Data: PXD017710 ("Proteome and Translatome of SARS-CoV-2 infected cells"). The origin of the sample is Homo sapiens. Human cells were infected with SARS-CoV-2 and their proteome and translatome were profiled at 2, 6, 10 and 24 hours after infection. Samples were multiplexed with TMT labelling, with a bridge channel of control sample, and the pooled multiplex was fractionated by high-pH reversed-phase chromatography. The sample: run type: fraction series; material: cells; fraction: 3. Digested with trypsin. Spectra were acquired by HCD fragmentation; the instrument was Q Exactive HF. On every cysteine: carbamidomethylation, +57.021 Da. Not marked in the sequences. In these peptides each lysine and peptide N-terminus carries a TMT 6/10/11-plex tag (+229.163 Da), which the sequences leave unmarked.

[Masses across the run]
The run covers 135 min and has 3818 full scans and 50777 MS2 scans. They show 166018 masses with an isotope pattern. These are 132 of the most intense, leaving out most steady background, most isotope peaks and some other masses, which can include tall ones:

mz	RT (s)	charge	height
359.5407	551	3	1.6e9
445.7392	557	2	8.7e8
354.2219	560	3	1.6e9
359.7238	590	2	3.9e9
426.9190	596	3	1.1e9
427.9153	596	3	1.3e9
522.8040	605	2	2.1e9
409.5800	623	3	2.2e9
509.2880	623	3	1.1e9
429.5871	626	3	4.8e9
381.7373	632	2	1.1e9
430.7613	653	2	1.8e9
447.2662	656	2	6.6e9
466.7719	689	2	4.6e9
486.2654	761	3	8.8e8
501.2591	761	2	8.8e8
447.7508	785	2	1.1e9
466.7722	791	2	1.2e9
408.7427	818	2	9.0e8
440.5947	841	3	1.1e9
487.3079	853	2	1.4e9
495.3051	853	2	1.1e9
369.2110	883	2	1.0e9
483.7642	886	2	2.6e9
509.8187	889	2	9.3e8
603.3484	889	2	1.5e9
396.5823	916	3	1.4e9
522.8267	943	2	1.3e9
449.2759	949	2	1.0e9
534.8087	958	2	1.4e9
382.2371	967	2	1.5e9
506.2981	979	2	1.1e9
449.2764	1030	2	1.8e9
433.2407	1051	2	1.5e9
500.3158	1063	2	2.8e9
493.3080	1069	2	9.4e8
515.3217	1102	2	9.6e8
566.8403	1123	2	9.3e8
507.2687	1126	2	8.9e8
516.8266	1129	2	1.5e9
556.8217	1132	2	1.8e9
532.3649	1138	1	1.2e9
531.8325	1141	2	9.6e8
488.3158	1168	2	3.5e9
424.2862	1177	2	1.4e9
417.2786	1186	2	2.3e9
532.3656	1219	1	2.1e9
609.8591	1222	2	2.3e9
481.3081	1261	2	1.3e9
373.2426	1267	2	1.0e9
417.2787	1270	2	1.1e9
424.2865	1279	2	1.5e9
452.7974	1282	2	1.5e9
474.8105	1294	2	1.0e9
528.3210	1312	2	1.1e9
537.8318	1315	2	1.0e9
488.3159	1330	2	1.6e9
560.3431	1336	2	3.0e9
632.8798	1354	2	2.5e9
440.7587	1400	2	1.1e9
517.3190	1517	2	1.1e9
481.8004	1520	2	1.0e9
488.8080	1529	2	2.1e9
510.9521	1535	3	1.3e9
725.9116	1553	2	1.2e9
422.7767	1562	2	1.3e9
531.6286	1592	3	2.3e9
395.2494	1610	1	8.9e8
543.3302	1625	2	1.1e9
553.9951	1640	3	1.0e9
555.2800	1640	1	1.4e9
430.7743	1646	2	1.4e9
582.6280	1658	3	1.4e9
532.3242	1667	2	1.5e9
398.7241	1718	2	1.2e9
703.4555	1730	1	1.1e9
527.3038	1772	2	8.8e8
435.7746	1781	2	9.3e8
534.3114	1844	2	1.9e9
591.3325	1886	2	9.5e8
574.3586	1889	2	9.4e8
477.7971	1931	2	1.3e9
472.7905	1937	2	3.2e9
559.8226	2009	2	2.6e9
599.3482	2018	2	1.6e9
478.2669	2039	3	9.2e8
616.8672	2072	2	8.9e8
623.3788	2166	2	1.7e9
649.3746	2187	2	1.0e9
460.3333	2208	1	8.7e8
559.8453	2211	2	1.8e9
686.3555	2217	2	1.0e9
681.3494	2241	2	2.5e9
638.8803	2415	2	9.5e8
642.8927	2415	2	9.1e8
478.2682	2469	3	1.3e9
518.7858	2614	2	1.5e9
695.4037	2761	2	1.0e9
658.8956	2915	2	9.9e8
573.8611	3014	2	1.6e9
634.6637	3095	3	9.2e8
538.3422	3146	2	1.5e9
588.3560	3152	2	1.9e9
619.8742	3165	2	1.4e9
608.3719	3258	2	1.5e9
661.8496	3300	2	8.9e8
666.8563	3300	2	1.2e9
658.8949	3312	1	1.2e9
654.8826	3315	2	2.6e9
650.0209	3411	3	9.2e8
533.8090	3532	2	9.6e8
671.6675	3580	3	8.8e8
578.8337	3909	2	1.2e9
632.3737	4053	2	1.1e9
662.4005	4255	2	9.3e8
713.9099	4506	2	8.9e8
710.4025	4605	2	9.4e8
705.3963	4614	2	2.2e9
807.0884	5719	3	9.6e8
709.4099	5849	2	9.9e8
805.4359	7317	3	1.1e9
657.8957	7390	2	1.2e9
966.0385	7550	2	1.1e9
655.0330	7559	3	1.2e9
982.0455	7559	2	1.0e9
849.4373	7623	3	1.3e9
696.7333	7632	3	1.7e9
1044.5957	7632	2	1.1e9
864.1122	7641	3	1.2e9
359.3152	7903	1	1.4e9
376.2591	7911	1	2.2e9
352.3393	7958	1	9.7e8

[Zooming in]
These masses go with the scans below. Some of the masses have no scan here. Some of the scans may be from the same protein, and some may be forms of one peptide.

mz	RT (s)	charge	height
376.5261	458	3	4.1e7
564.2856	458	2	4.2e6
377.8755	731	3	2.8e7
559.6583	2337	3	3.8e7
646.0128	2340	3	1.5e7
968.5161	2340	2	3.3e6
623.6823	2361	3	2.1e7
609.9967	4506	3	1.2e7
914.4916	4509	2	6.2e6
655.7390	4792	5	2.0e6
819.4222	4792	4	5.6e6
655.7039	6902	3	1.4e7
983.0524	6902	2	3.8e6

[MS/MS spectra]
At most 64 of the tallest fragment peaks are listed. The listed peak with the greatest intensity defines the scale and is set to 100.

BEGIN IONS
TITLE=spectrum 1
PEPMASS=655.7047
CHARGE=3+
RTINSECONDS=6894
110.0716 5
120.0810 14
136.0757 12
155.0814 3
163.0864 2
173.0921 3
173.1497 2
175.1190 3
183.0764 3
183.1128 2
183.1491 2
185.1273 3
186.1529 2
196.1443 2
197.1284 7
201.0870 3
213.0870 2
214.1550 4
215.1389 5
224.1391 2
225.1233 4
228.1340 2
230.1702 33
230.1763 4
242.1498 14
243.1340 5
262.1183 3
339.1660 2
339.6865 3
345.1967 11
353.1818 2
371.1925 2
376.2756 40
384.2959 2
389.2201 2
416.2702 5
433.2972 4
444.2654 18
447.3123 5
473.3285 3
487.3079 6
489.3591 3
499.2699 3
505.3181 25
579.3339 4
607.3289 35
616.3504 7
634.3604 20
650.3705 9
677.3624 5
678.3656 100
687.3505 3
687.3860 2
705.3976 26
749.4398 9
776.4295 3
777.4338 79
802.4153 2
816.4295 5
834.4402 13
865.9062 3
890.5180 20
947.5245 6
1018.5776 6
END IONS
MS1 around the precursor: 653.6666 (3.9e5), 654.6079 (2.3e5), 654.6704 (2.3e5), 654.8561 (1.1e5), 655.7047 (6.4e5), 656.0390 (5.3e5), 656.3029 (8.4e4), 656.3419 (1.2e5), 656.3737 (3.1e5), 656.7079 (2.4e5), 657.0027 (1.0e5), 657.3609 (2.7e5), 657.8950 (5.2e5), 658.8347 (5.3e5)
Ion assignments: 376.2756 y1 +K, 505.3181 y2 +E, 634.3604 y3 +E, 705.3976 y4 +A, 834.4402 y5 +E, 947.5245 y6 +L, 345.1967 b1 +D, 444.2654 b2 +V, 607.3289 b3 +Y, 678.3656 b4 +A, 777.4338 b5 +V, 890.5180 b6 +L, 1018.5776 b7 +Q, 487.3079 y2-H2O, 616.3504 y3-H2O, 687.3860 y4-H2O, 816.4295 y5-H2O, 416.2702 a2, 579.3339 a3, 650.3705 a4, 749.4398 a5, 173.0921 internal EA-CO, 183.0764 internal EA-H2O, 201.0870 internal EA, 214.1550 internal LQ-CO, 215.1389 internal LE-CO, 225.1233 internal LE-H2O, 242.1498 internal LQ, 243.1340 internal LE, 353.1818 internal QLE-H2O, 371.1925 internal QLE, 136.0757 imm(Y), 230.1702 tag ion
Sequence: DVYAVLQLEAEEK
Estimated probability: 0.99
Source protein: Probable ATP-dependent RNA helicase DDX27 (DDX27, Q96GQ7)

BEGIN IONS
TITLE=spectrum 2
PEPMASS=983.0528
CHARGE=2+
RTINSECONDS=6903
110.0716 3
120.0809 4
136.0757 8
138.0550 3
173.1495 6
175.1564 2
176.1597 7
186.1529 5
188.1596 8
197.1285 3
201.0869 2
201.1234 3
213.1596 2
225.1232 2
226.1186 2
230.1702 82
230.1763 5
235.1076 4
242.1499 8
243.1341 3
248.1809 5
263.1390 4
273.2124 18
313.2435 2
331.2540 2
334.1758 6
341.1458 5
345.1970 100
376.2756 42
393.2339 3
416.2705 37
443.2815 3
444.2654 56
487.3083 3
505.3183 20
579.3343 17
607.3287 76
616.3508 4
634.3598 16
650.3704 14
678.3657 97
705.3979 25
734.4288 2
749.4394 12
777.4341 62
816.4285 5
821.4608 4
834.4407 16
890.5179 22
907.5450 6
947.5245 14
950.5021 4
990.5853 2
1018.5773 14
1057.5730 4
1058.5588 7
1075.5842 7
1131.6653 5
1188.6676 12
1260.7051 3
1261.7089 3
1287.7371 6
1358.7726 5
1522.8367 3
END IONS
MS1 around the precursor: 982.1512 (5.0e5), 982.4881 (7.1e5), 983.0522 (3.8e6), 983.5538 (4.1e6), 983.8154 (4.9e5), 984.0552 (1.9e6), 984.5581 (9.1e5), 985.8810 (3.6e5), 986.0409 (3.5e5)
The same neutral mass as scan 1, in a different charge state and at about the same time. The peaks in common include that scan's b6, b7, y1, y2, y3, y4, y5 and y6.
Ion assignments: 376.2756 y1 +K, 505.3183 y2 +E, 634.3598 y3 +E, 705.3979 y4 +A, 834.4407 y5 +E, 947.5245 y6 +L, 1075.5842 y7 +Q, 1188.6676 y8 +L, 1287.7371 y9 +V, 1358.7726 y10 +A, 345.1970 b1 +D, 444.2654 b2 +V, 607.3287 b3 +Y, 678.3657 b4 +A, 777.4341 b5 +V, 890.5179 b6 +L, 1018.5773 b7 +Q, 1131.6653 b8 +L, 1260.7051 b9 +E, 487.3083 y2-H2O, 616.3508 y3-H2O, 816.4285 y5-H2O, 1057.5730 y7-H2O, 1058.5588 y7-NH3, 416.2705 a2, 579.3343 a3, 650.3704 a4, 749.4394 a5, 990.5853 a7, 201.0869 internal EA, 213.1596 internal VL, 225.1232 internal LE-H2O, 235.1076 internal YA, 242.1499 internal LQ, 243.1341 internal LE, 263.1390 internal VY, 334.1758 internal VYA, 136.0757 imm(Y), 230.1702 tag ion, 1261.7089 b9 isotope
Sequence: DVYAVLQLEAEEK
Estimated probability: 0.99
Source protein: Probable ATP-dependent RNA helicase DDX27 (DDX27, Q96GQ7)

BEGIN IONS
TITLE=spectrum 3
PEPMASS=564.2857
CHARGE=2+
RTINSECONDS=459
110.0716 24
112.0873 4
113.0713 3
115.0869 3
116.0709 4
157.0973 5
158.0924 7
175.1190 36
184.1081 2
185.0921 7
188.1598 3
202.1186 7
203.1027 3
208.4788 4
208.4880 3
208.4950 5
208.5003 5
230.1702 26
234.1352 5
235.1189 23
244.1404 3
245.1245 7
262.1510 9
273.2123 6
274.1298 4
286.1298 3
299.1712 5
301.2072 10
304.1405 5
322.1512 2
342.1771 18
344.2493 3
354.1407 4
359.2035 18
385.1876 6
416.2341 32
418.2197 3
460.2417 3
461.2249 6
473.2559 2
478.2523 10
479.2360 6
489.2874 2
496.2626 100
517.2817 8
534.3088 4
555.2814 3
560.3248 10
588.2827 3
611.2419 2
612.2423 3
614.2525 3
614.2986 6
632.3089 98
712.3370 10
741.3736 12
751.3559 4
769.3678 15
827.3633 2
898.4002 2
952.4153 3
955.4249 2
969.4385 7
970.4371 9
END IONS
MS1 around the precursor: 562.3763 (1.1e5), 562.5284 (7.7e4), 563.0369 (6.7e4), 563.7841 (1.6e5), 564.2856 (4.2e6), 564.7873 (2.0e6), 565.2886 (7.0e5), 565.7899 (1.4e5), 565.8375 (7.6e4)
Ion assignments: 175.1190 y1 +R, 262.1510 y2 +S, 359.2035 y3 +P, 496.2626 y4 +H, 712.3370 y6 +TD, 827.3633 y7 +D, 301.2072 b1 +A, 416.2341 b2 +D, 517.2817 b3 +T, 632.3089 b4 +D, 769.3678 b5 +H, 385.1876 b5++, 158.0924 y1-NH3, 244.1404 y2-H2O, 245.1245 y2-NH3, 342.1771 y3-NH3, 478.2523 y4-H2O, 479.2360 y4-NH3, 614.2986 b4-H2O, 751.3559 b5-H2O, 273.2123 a1, 489.2874 a3, 741.3736 a5, 555.2814 prec-H2O++, 157.0973 internal PS-CO, 185.0921 internal PS, 235.1189 internal HP, 304.1405 internal HPS-H2O, 322.1512 internal HPS, 354.1407 internal TDH, 110.0716 imm(H), 112.0873 imm(R-NH3), 230.1702 tag ion
Sequence: ADTDHPSR
Estimated probability: 0.99
Source protein: Serine/threonine-protein kinase PAK 4 (PAK4, O96013)

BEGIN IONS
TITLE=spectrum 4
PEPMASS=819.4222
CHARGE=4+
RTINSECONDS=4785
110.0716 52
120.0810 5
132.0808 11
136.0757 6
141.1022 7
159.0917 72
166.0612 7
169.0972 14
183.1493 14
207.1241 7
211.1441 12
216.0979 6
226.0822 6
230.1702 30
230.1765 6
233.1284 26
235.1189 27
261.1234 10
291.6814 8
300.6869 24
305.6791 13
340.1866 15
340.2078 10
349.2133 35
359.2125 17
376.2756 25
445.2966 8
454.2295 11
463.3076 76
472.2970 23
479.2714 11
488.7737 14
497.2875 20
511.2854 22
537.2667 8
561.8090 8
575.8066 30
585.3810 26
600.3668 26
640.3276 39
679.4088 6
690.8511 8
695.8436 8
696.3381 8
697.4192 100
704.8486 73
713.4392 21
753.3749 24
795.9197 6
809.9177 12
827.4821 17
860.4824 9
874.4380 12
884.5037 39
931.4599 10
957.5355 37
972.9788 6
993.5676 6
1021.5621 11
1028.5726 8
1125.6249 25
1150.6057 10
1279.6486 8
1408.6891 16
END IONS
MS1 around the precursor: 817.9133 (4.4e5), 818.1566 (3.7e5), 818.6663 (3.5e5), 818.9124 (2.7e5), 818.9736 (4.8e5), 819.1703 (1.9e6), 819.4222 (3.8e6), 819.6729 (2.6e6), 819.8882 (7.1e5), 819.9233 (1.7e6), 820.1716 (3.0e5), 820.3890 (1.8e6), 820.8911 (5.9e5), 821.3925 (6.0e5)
Ion assignments: 376.2756 y1 +K, 463.3076 y2 +S, 600.3668 y3 +H, 300.6869 y3++, 697.4192 y4 +P, 349.2133 y4++, 860.4824 y5 +Y, 957.5355 y6 +P, 479.2714 y6++, 1028.5726 y7 +A, 1125.6249 y8 +P, 359.2125 b1 +E, 472.2970 b2 +I, 585.3810 b3 +I, 713.4392 b4 +Q, 827.4821 b5 +N, 884.5037 b6 +G, 1021.5621 b7 +H, 511.2854 b7++, 1150.6057 b8 +E, 575.8066 b8++, 1279.6486 b9 +E, 640.3276 b9++, 1408.6891 b10 +E, 704.8486 b10++, 753.3749 b11++ +P, 809.9177 b12++ +L, 874.4380 b13++ +E, 931.4599 b14++ +N, 445.2966 y2-H2O, 291.6814 y3-H2O++, 679.4088 y4-H2O, 340.2078 y4-H2O++, 695.8436 b10-H2O++, 696.3381 b10-NH3++, 972.9788 b15-H2O++, 993.5676 a7, 141.1022 internal PA-CO, 169.0972 internal PA, 183.1493 internal PL-CO, 207.1241 internal PH-CO, 211.1441 internal PL, 216.0979 internal NT, 233.1284 internal PY-CO, 235.1189 internal PH, 261.1234 internal PY, 340.1866 internal EPL, 454.2295 internal PLEN, 110.0716 imm(H), 136.0757 imm(Y), 159.0917 imm(W), 230.1702 tag ion
Sequence: EIIQNGHEEEPLENTWPAPYPHSK as its M+1 isotope
Estimated probability: 0.99
Source protein: 3 beta-hydroxysteroid dehydrogenase/Delta 5-->4-isomerase type 1 (HSD3B1, P14060)

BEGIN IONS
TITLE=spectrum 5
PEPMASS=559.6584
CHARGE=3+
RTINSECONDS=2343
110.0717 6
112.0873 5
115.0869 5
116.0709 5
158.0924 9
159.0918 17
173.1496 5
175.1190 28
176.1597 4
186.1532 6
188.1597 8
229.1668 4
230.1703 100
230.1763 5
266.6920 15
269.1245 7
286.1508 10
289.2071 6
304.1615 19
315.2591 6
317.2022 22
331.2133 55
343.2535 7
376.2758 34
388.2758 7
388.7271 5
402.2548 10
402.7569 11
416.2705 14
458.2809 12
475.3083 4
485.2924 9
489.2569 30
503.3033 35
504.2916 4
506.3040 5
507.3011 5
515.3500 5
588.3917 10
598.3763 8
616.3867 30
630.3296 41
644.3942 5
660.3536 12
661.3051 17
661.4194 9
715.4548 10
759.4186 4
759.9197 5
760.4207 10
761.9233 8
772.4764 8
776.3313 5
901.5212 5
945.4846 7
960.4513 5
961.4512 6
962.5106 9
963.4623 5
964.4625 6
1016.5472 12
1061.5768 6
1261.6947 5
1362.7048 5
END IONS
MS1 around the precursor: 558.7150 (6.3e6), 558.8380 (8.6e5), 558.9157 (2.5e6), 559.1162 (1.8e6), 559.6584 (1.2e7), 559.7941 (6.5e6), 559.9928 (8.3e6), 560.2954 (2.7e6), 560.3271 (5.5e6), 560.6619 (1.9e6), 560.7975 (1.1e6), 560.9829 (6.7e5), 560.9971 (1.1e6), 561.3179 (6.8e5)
Ion assignments: 376.2758 y1 +K, 266.6920 y2++ +R, 661.4194 y3 +E, 331.2133 y3++, 388.7271 y4++ +D, 962.5106 y6 +GE, 1061.5768 y7 +V, 1261.6947 y9 +SL, 317.2022 b1 +S, 416.2705 b2 +V, 503.3033 b3 +S, 616.3867 b4 +L, 715.4548 b5 +V, 772.4764 b6 +G, 901.5212 b7 +E, 1016.5472 b8 +D, 515.3500 y2-NH3, 644.3942 y3-NH3, 759.4186 y4-NH3, 945.4846 y6-NH3, 485.2924 b3-H2O, 598.3763 b4-H2O, 289.2071 a1, 388.2758 a2, 475.3083 a3, 588.3917 a4, 286.1508 internal ER, 112.0873 imm(R-NH3), 230.1703 tag ion
Sequence: SVSLVGEDERK
Estimated probability: 0.99
Source protein: Probable ATP-dependent RNA helicase DDX27 (DDX27, Q96GQ7)

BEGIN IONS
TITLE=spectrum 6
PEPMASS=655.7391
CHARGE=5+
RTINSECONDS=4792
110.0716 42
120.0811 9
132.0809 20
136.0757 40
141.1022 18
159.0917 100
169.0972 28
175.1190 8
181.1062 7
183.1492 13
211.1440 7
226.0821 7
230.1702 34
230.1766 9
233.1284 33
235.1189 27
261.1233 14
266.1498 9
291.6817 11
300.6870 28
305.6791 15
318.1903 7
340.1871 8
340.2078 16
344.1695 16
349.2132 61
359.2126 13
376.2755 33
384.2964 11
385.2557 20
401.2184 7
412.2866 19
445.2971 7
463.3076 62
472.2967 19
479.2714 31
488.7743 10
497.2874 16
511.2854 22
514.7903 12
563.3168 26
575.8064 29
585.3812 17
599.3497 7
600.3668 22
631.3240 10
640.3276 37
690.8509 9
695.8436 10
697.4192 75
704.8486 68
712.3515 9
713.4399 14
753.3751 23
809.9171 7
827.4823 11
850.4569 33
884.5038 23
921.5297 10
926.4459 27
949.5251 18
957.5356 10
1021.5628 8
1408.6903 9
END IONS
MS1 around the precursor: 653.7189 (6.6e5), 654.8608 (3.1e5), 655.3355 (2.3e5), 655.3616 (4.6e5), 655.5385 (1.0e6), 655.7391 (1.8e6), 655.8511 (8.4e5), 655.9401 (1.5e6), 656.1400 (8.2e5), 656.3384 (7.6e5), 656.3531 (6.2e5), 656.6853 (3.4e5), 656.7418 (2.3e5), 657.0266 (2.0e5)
Ion assignments: 376.2755 y1 +K, 463.3076 y2 +S, 600.3668 y3 +H, 300.6870 y3++, 697.4192 y4 +P, 349.2132 y4++, 957.5356 y6 +PY, 479.2714 y6++, 514.7903 y7++ +A, 563.3168 y8++ +P, 359.2126 b1 +E, 472.2967 b2 +I, 585.3812 b3 +I, 713.4399 b4 +Q, 827.4823 b5 +N, 884.5038 b6 +G, 1021.5628 b7 +H, 511.2854 b7++, 575.8064 b8++ +E, 640.3276 b9++ +E, 1408.6903 b10 +E, 704.8486 b10++, 753.3751 b11++ +P, 809.9171 b12++ +L, 445.2971 y2-H2O, 291.6817 y3-H2O++, 340.2078 y4-H2O++, 631.3240 b9-H2O++, 695.8436 b10-H2O++, 141.1022 internal PA-CO, 169.0972 internal PA, 183.1492 internal PL-CO, 211.1440 internal PL, 233.1284 internal PY-CO, 235.1189 internal PH, 261.1233 internal PY, 266.1498 internal PAP, 340.1871 internal EPL, 110.0716 imm(H), 136.0757 imm(Y), 159.0917 imm(W), 230.1702 tag ion
Sequence: EIIQNGHEEEPLENTWPAPYPHSK as its M+1 isotope
Estimated probability: 0.99
Source protein: 3 beta-hydroxysteroid dehydrogenase/Delta 5-->4-isomerase type 1 (HSD3B1, P14060)

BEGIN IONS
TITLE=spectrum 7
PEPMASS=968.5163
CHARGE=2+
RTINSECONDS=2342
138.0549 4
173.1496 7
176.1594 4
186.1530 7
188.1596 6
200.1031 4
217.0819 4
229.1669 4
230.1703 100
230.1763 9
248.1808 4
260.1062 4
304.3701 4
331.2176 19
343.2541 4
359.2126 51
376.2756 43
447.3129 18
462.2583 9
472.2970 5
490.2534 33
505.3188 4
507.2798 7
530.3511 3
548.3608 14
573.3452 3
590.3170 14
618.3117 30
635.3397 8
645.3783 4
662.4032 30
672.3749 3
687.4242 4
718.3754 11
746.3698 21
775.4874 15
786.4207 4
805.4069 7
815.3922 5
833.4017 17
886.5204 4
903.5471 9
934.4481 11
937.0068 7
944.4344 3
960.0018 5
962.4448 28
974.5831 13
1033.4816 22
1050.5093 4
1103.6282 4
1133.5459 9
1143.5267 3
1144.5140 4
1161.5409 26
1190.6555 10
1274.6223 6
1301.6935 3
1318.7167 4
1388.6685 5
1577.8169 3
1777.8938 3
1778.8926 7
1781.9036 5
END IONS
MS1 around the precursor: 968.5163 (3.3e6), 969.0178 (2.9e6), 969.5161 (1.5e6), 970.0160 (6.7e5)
Ion assignments: 376.2756 y1 +K, 447.3129 y2 +A, 548.3608 y3 +T, 662.4032 y4 +N, 775.4874 y5 +I, 903.5471 y6 +Q, 974.5831 y7 +A, 1103.6282 y8 +E, 1190.6555 y9 +S, 1318.7167 y10 +Q, 1577.8169 y12 +MQ, 359.2126 b1 +E, 490.2534 b2 +M, 618.3117 b3 +Q, 746.3698 b4 +Q, 833.4017 b5 +S, 962.4448 b6 +E, 1033.4816 b7 +A, 1161.5409 b8 +Q, 1274.6223 b9 +I, 1388.6685 b10 +N, 530.3511 y3-H2O, 645.3783 y4-NH3, 886.5204 y6-NH3, 1301.6935 y10-NH3, 815.3922 b5-H2O, 944.4344 b6-H2O, 1143.5267 b8-H2O, 1144.5140 b8-NH3, 331.2176 a1, 462.2583 a2, 590.3170 a3, 718.3754 a4, 805.4069 a5, 934.4481 a6, 1133.5459 a8, 960.0018 prec-NH3++, 200.1031 internal AQ, 217.0819 internal SE, 260.1062 internal MQ, 230.1703 tag ion
Sequence: EMQQSEAQINTAK
Estimated probability: 0.99
Source protein: Probable ATP-dependent RNA helicase DDX27 (DDX27, Q96GQ7)

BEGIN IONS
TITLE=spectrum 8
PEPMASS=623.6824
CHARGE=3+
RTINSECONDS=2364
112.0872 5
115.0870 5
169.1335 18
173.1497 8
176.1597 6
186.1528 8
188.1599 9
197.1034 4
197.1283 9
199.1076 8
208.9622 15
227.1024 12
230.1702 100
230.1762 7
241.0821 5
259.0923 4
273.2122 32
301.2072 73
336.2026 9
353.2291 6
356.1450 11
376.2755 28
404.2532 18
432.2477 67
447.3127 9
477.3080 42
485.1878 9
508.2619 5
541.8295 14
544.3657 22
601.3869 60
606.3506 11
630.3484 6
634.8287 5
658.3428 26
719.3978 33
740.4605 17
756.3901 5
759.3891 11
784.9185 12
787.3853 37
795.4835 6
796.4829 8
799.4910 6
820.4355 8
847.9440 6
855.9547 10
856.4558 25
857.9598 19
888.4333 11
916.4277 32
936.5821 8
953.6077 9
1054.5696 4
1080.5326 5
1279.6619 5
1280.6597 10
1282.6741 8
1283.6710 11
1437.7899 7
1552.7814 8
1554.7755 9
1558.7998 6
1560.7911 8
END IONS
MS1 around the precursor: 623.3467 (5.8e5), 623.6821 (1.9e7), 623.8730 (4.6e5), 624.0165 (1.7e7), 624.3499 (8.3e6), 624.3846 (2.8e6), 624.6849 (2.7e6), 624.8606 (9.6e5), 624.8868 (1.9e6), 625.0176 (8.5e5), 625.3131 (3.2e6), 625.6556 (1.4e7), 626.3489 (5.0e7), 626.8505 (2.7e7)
Ion assignments: 376.2755 y1 +K, 447.3127 y2 +A, 544.3657 y3 +P, 601.3869 y4 +G, 953.6077 y7 +PVR, 477.3080 y7++, 541.8295 y8++ +E, 606.3506 y9++ +E, 1437.7899 y11 +PE, 719.3978 y11++, 784.9185 y12++ +M, 301.2072 b1 +A, 432.2477 b2 +M, 658.3428 b4 +PE, 787.3853 b5 +E, 916.4277 b6 +E, 634.8287 b9++ +PVR, 740.4605 y5-NH3, 936.5821 y7-NH3, 273.2122 a1, 404.2532 a2, 630.3484 a4, 759.3891 a5, 888.4333 a6, 169.1335 internal PV-CO, 197.1283 internal PV, 199.1076 internal PE-CO, 227.1024 internal PE, 241.0821 internal EE-H2O, 259.0923 internal EE, 353.2291 internal PVR, 356.1450 internal PEE, 485.1878 internal PEEE, 112.0872 imm(R-NH3), 230.1702 tag ion
Sequence: AMPEEEPVRGPAK
Estimated probability: 0.99
Source protein: Probable ATP-dependent RNA helicase DDX27 (DDX27, Q96GQ7)

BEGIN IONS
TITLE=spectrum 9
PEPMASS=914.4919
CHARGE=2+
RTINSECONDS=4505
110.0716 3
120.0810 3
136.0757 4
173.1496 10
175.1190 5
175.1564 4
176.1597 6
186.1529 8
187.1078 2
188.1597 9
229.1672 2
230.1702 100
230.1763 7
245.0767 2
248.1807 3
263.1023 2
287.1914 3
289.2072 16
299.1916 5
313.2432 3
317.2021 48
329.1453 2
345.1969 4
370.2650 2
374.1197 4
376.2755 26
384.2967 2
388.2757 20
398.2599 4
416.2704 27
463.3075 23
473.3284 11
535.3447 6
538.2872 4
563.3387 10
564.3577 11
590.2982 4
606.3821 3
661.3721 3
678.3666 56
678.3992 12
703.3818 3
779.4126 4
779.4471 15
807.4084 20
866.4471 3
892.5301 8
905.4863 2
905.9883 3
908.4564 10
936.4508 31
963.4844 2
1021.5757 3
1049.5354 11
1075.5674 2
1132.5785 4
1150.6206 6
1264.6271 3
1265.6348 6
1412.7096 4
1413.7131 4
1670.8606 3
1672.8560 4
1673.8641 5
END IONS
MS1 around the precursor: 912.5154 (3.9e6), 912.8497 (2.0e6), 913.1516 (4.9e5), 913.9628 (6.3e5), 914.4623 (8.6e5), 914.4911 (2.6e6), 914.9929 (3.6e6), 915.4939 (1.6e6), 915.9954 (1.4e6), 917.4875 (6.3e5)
Ion assignments: 376.2755 y1 +K, 463.3075 y2 +S, 564.3577 y3 +T, 678.3992 y4 +N, 779.4471 y5 +T, 892.5301 y6 +L, 1021.5757 y7 +E, 1150.6206 y8 +E, 1265.6348 y9 +D, 1412.7096 y10 +F, 317.2021 b1 +S, 416.2704 b2 +V, 563.3387 b3 +F, 678.3666 b4 +D, 807.4084 b5 +E, 936.4508 b6 +E, 1049.5354 b7 +L, 1264.6271 b9 +TN, 661.3721 y4-NH3, 398.2599 b2-H2O, 1132.5785 b8-H2O, 289.2072 a1, 388.2757 a2, 535.3447 a3, 779.4126 a5, 908.4564 a6, 905.4863 prec-H2O++, 245.0767 internal DE, 263.1023 internal FD, 374.1197 internal DEE, 120.0810 imm(F), 230.1702 tag ion, 905.9883 prec-H2O++ isotope, 1413.7131 y10 isotope
Sequence: SVFDEELTNTSK
Estimated probability: 0.99
Source protein: Probable ATP-dependent RNA helicase DDX27 (DDX27, Q96GQ7)

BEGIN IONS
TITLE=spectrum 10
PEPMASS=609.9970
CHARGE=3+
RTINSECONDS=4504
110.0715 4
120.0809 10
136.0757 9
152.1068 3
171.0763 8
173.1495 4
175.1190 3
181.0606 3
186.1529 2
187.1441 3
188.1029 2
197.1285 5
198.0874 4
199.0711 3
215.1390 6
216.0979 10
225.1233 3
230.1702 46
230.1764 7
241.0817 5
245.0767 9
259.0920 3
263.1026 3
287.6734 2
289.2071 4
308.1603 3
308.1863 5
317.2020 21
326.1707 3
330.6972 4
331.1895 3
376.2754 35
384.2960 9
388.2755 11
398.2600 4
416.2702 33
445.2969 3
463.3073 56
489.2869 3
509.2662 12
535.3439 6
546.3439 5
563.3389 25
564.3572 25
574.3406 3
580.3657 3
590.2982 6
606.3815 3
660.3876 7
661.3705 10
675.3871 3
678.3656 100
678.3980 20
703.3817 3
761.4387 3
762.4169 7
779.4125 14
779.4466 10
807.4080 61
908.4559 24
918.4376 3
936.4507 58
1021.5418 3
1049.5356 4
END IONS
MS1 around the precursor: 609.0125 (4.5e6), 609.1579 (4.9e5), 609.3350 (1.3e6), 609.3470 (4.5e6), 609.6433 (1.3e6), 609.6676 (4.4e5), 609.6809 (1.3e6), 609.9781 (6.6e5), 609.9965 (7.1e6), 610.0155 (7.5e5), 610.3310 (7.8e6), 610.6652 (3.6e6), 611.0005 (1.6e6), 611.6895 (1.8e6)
The same neutral mass as scan 9, at another charge and at about the same time. The peaks in common include that scan's b5, b6, b7, y1, y2, y3, y4 and y5.
Ion assignments: 376.2754 y1 +K, 463.3073 y2 +S, 564.3572 y3 +T, 678.3980 y4 +N, 779.4466 y5 +T, 317.2020 b1 +S, 416.2702 b2 +V, 563.3389 b3 +F, 678.3656 b4 +D, 807.4080 b5 +E, 936.4507 b6 +E, 1049.5356 b7 +L, 445.2969 y2-H2O, 546.3439 y3-H2O, 660.3876 y4-H2O, 661.3705 y4-NH3, 330.6972 y4-H2O++, 331.1895 y4-NH3++, 761.4387 y5-H2O, 762.4169 y5-NH3, 398.2600 b2-H2O, 918.4376 b6-H2O, 289.2071 a1, 388.2755 a2, 535.3439 a3, 779.4125 a5, 908.4559 a6, 1021.5418 a7, 187.1441 internal LT-CO, 188.1029 internal TN-CO, 197.1285 internal LT-H2O, 198.0874 internal TN-H2O, 215.1390 internal LT, 216.0979 internal TN, 241.0817 internal EE-H2O, 245.0767 internal DE, 259.0920 internal EE, 263.1026 internal FD, 120.0809 imm(F), 230.1702 tag ion
Sequence: SVFDEELTNTSK
Estimated probability: 0.99
Source protein: Probable ATP-dependent RNA helicase DDX27 (DDX27, Q96GQ7)

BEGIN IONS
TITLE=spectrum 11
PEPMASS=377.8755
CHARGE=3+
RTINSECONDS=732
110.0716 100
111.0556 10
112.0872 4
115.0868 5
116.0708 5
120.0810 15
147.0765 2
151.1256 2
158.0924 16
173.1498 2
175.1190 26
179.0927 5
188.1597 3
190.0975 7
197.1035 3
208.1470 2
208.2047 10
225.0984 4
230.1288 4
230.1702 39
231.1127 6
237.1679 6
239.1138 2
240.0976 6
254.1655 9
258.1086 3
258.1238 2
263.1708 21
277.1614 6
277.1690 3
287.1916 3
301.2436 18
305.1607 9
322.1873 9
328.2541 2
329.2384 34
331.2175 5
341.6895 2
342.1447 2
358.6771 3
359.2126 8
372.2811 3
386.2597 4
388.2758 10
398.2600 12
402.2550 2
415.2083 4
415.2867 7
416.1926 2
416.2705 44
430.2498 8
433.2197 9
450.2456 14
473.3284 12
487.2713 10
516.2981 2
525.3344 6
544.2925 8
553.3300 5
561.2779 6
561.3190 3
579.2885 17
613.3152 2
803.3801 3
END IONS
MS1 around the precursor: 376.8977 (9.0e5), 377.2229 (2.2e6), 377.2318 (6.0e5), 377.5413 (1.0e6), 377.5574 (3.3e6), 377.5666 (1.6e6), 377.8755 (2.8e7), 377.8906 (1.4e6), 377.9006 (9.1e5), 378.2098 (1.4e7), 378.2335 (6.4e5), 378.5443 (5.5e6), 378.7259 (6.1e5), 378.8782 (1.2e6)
Ion assignments: 175.1190 y1 +R, 322.1873 y2 +F, 450.2456 y3 +Q, 579.2885 y4 +E, 358.6771 y5++ +H, 803.3801 y6 +S, 329.2384 b1 +V, 416.2705 b2 +S, 553.3300 b3 +H, 277.1690 b3++, 341.6895 b4++ +E, 158.0924 y1-NH3, 305.1607 y2-NH3, 433.2197 y3-NH3, 561.2779 y4-H2O, 398.2600 b2-H2O, 301.2436 a1, 388.2758 a2, 525.3344 a3, 197.1035 internal SH-CO, 225.0984 internal SH, 240.0976 internal EQ-H2O, 258.1086 internal EQ, 110.0716 imm(H), 112.0872 imm(R-NH3), 120.0810 imm(F), 230.1702 tag ion
Sequence: VSHEQFR
Estimated probability: 0.99
Source protein: Serine/threonine-protein kinase PAK 4 (PAK4, O96013) (or a close relative)

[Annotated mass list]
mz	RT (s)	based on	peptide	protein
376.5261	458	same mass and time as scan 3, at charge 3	ADTDHPSR	PAK4
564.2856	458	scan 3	ADTDHPSR	PAK4
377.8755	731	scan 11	VSHEQFR	PAK4 (or a close relative)
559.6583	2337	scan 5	SVSLVGEDERK	DDX27
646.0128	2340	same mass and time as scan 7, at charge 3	EMQQSEAQINTAK	DDX27
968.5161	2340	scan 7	EMQQSEAQINTAK	DDX27
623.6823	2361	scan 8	AMPEEEPVRGPAK	DDX27
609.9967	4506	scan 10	SVFDEELTNTSK	DDX27
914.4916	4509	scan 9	SVFDEELTNTSK	DDX27
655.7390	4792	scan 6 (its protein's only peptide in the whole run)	EIIQNGHEEEPLENTWPAPYPHSK as its M+1 isotope	HSD3B1 (rests on one peptide)
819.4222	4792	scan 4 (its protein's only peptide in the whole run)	EIIQNGHEEEPLENTWPAPYPHSK as its M+1 isotope	HSD3B1 (rests on one peptide)
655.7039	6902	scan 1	DVYAVLQLEAEEK	DDX27
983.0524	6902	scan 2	DVYAVLQLEAEEK	DDX27

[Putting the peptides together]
- Scans 1, 2, 5, 7, 8, 9 and 10: 5 peptides of Probable ATP-dependent RNA helicase DDX27 (DDX27, Q96GQ7). These scans cover residues 532-542, 578-603, 695-707 and 715-726 of its 765 residues.
- Scans 3 and 11: 2 peptides of Serine/threonine-protein kinase PAK 4 (PAK4, O96013). These scans cover residues 211-218 and 299-305 of its 591 residues. 1 of the peptides could also come from a close relative.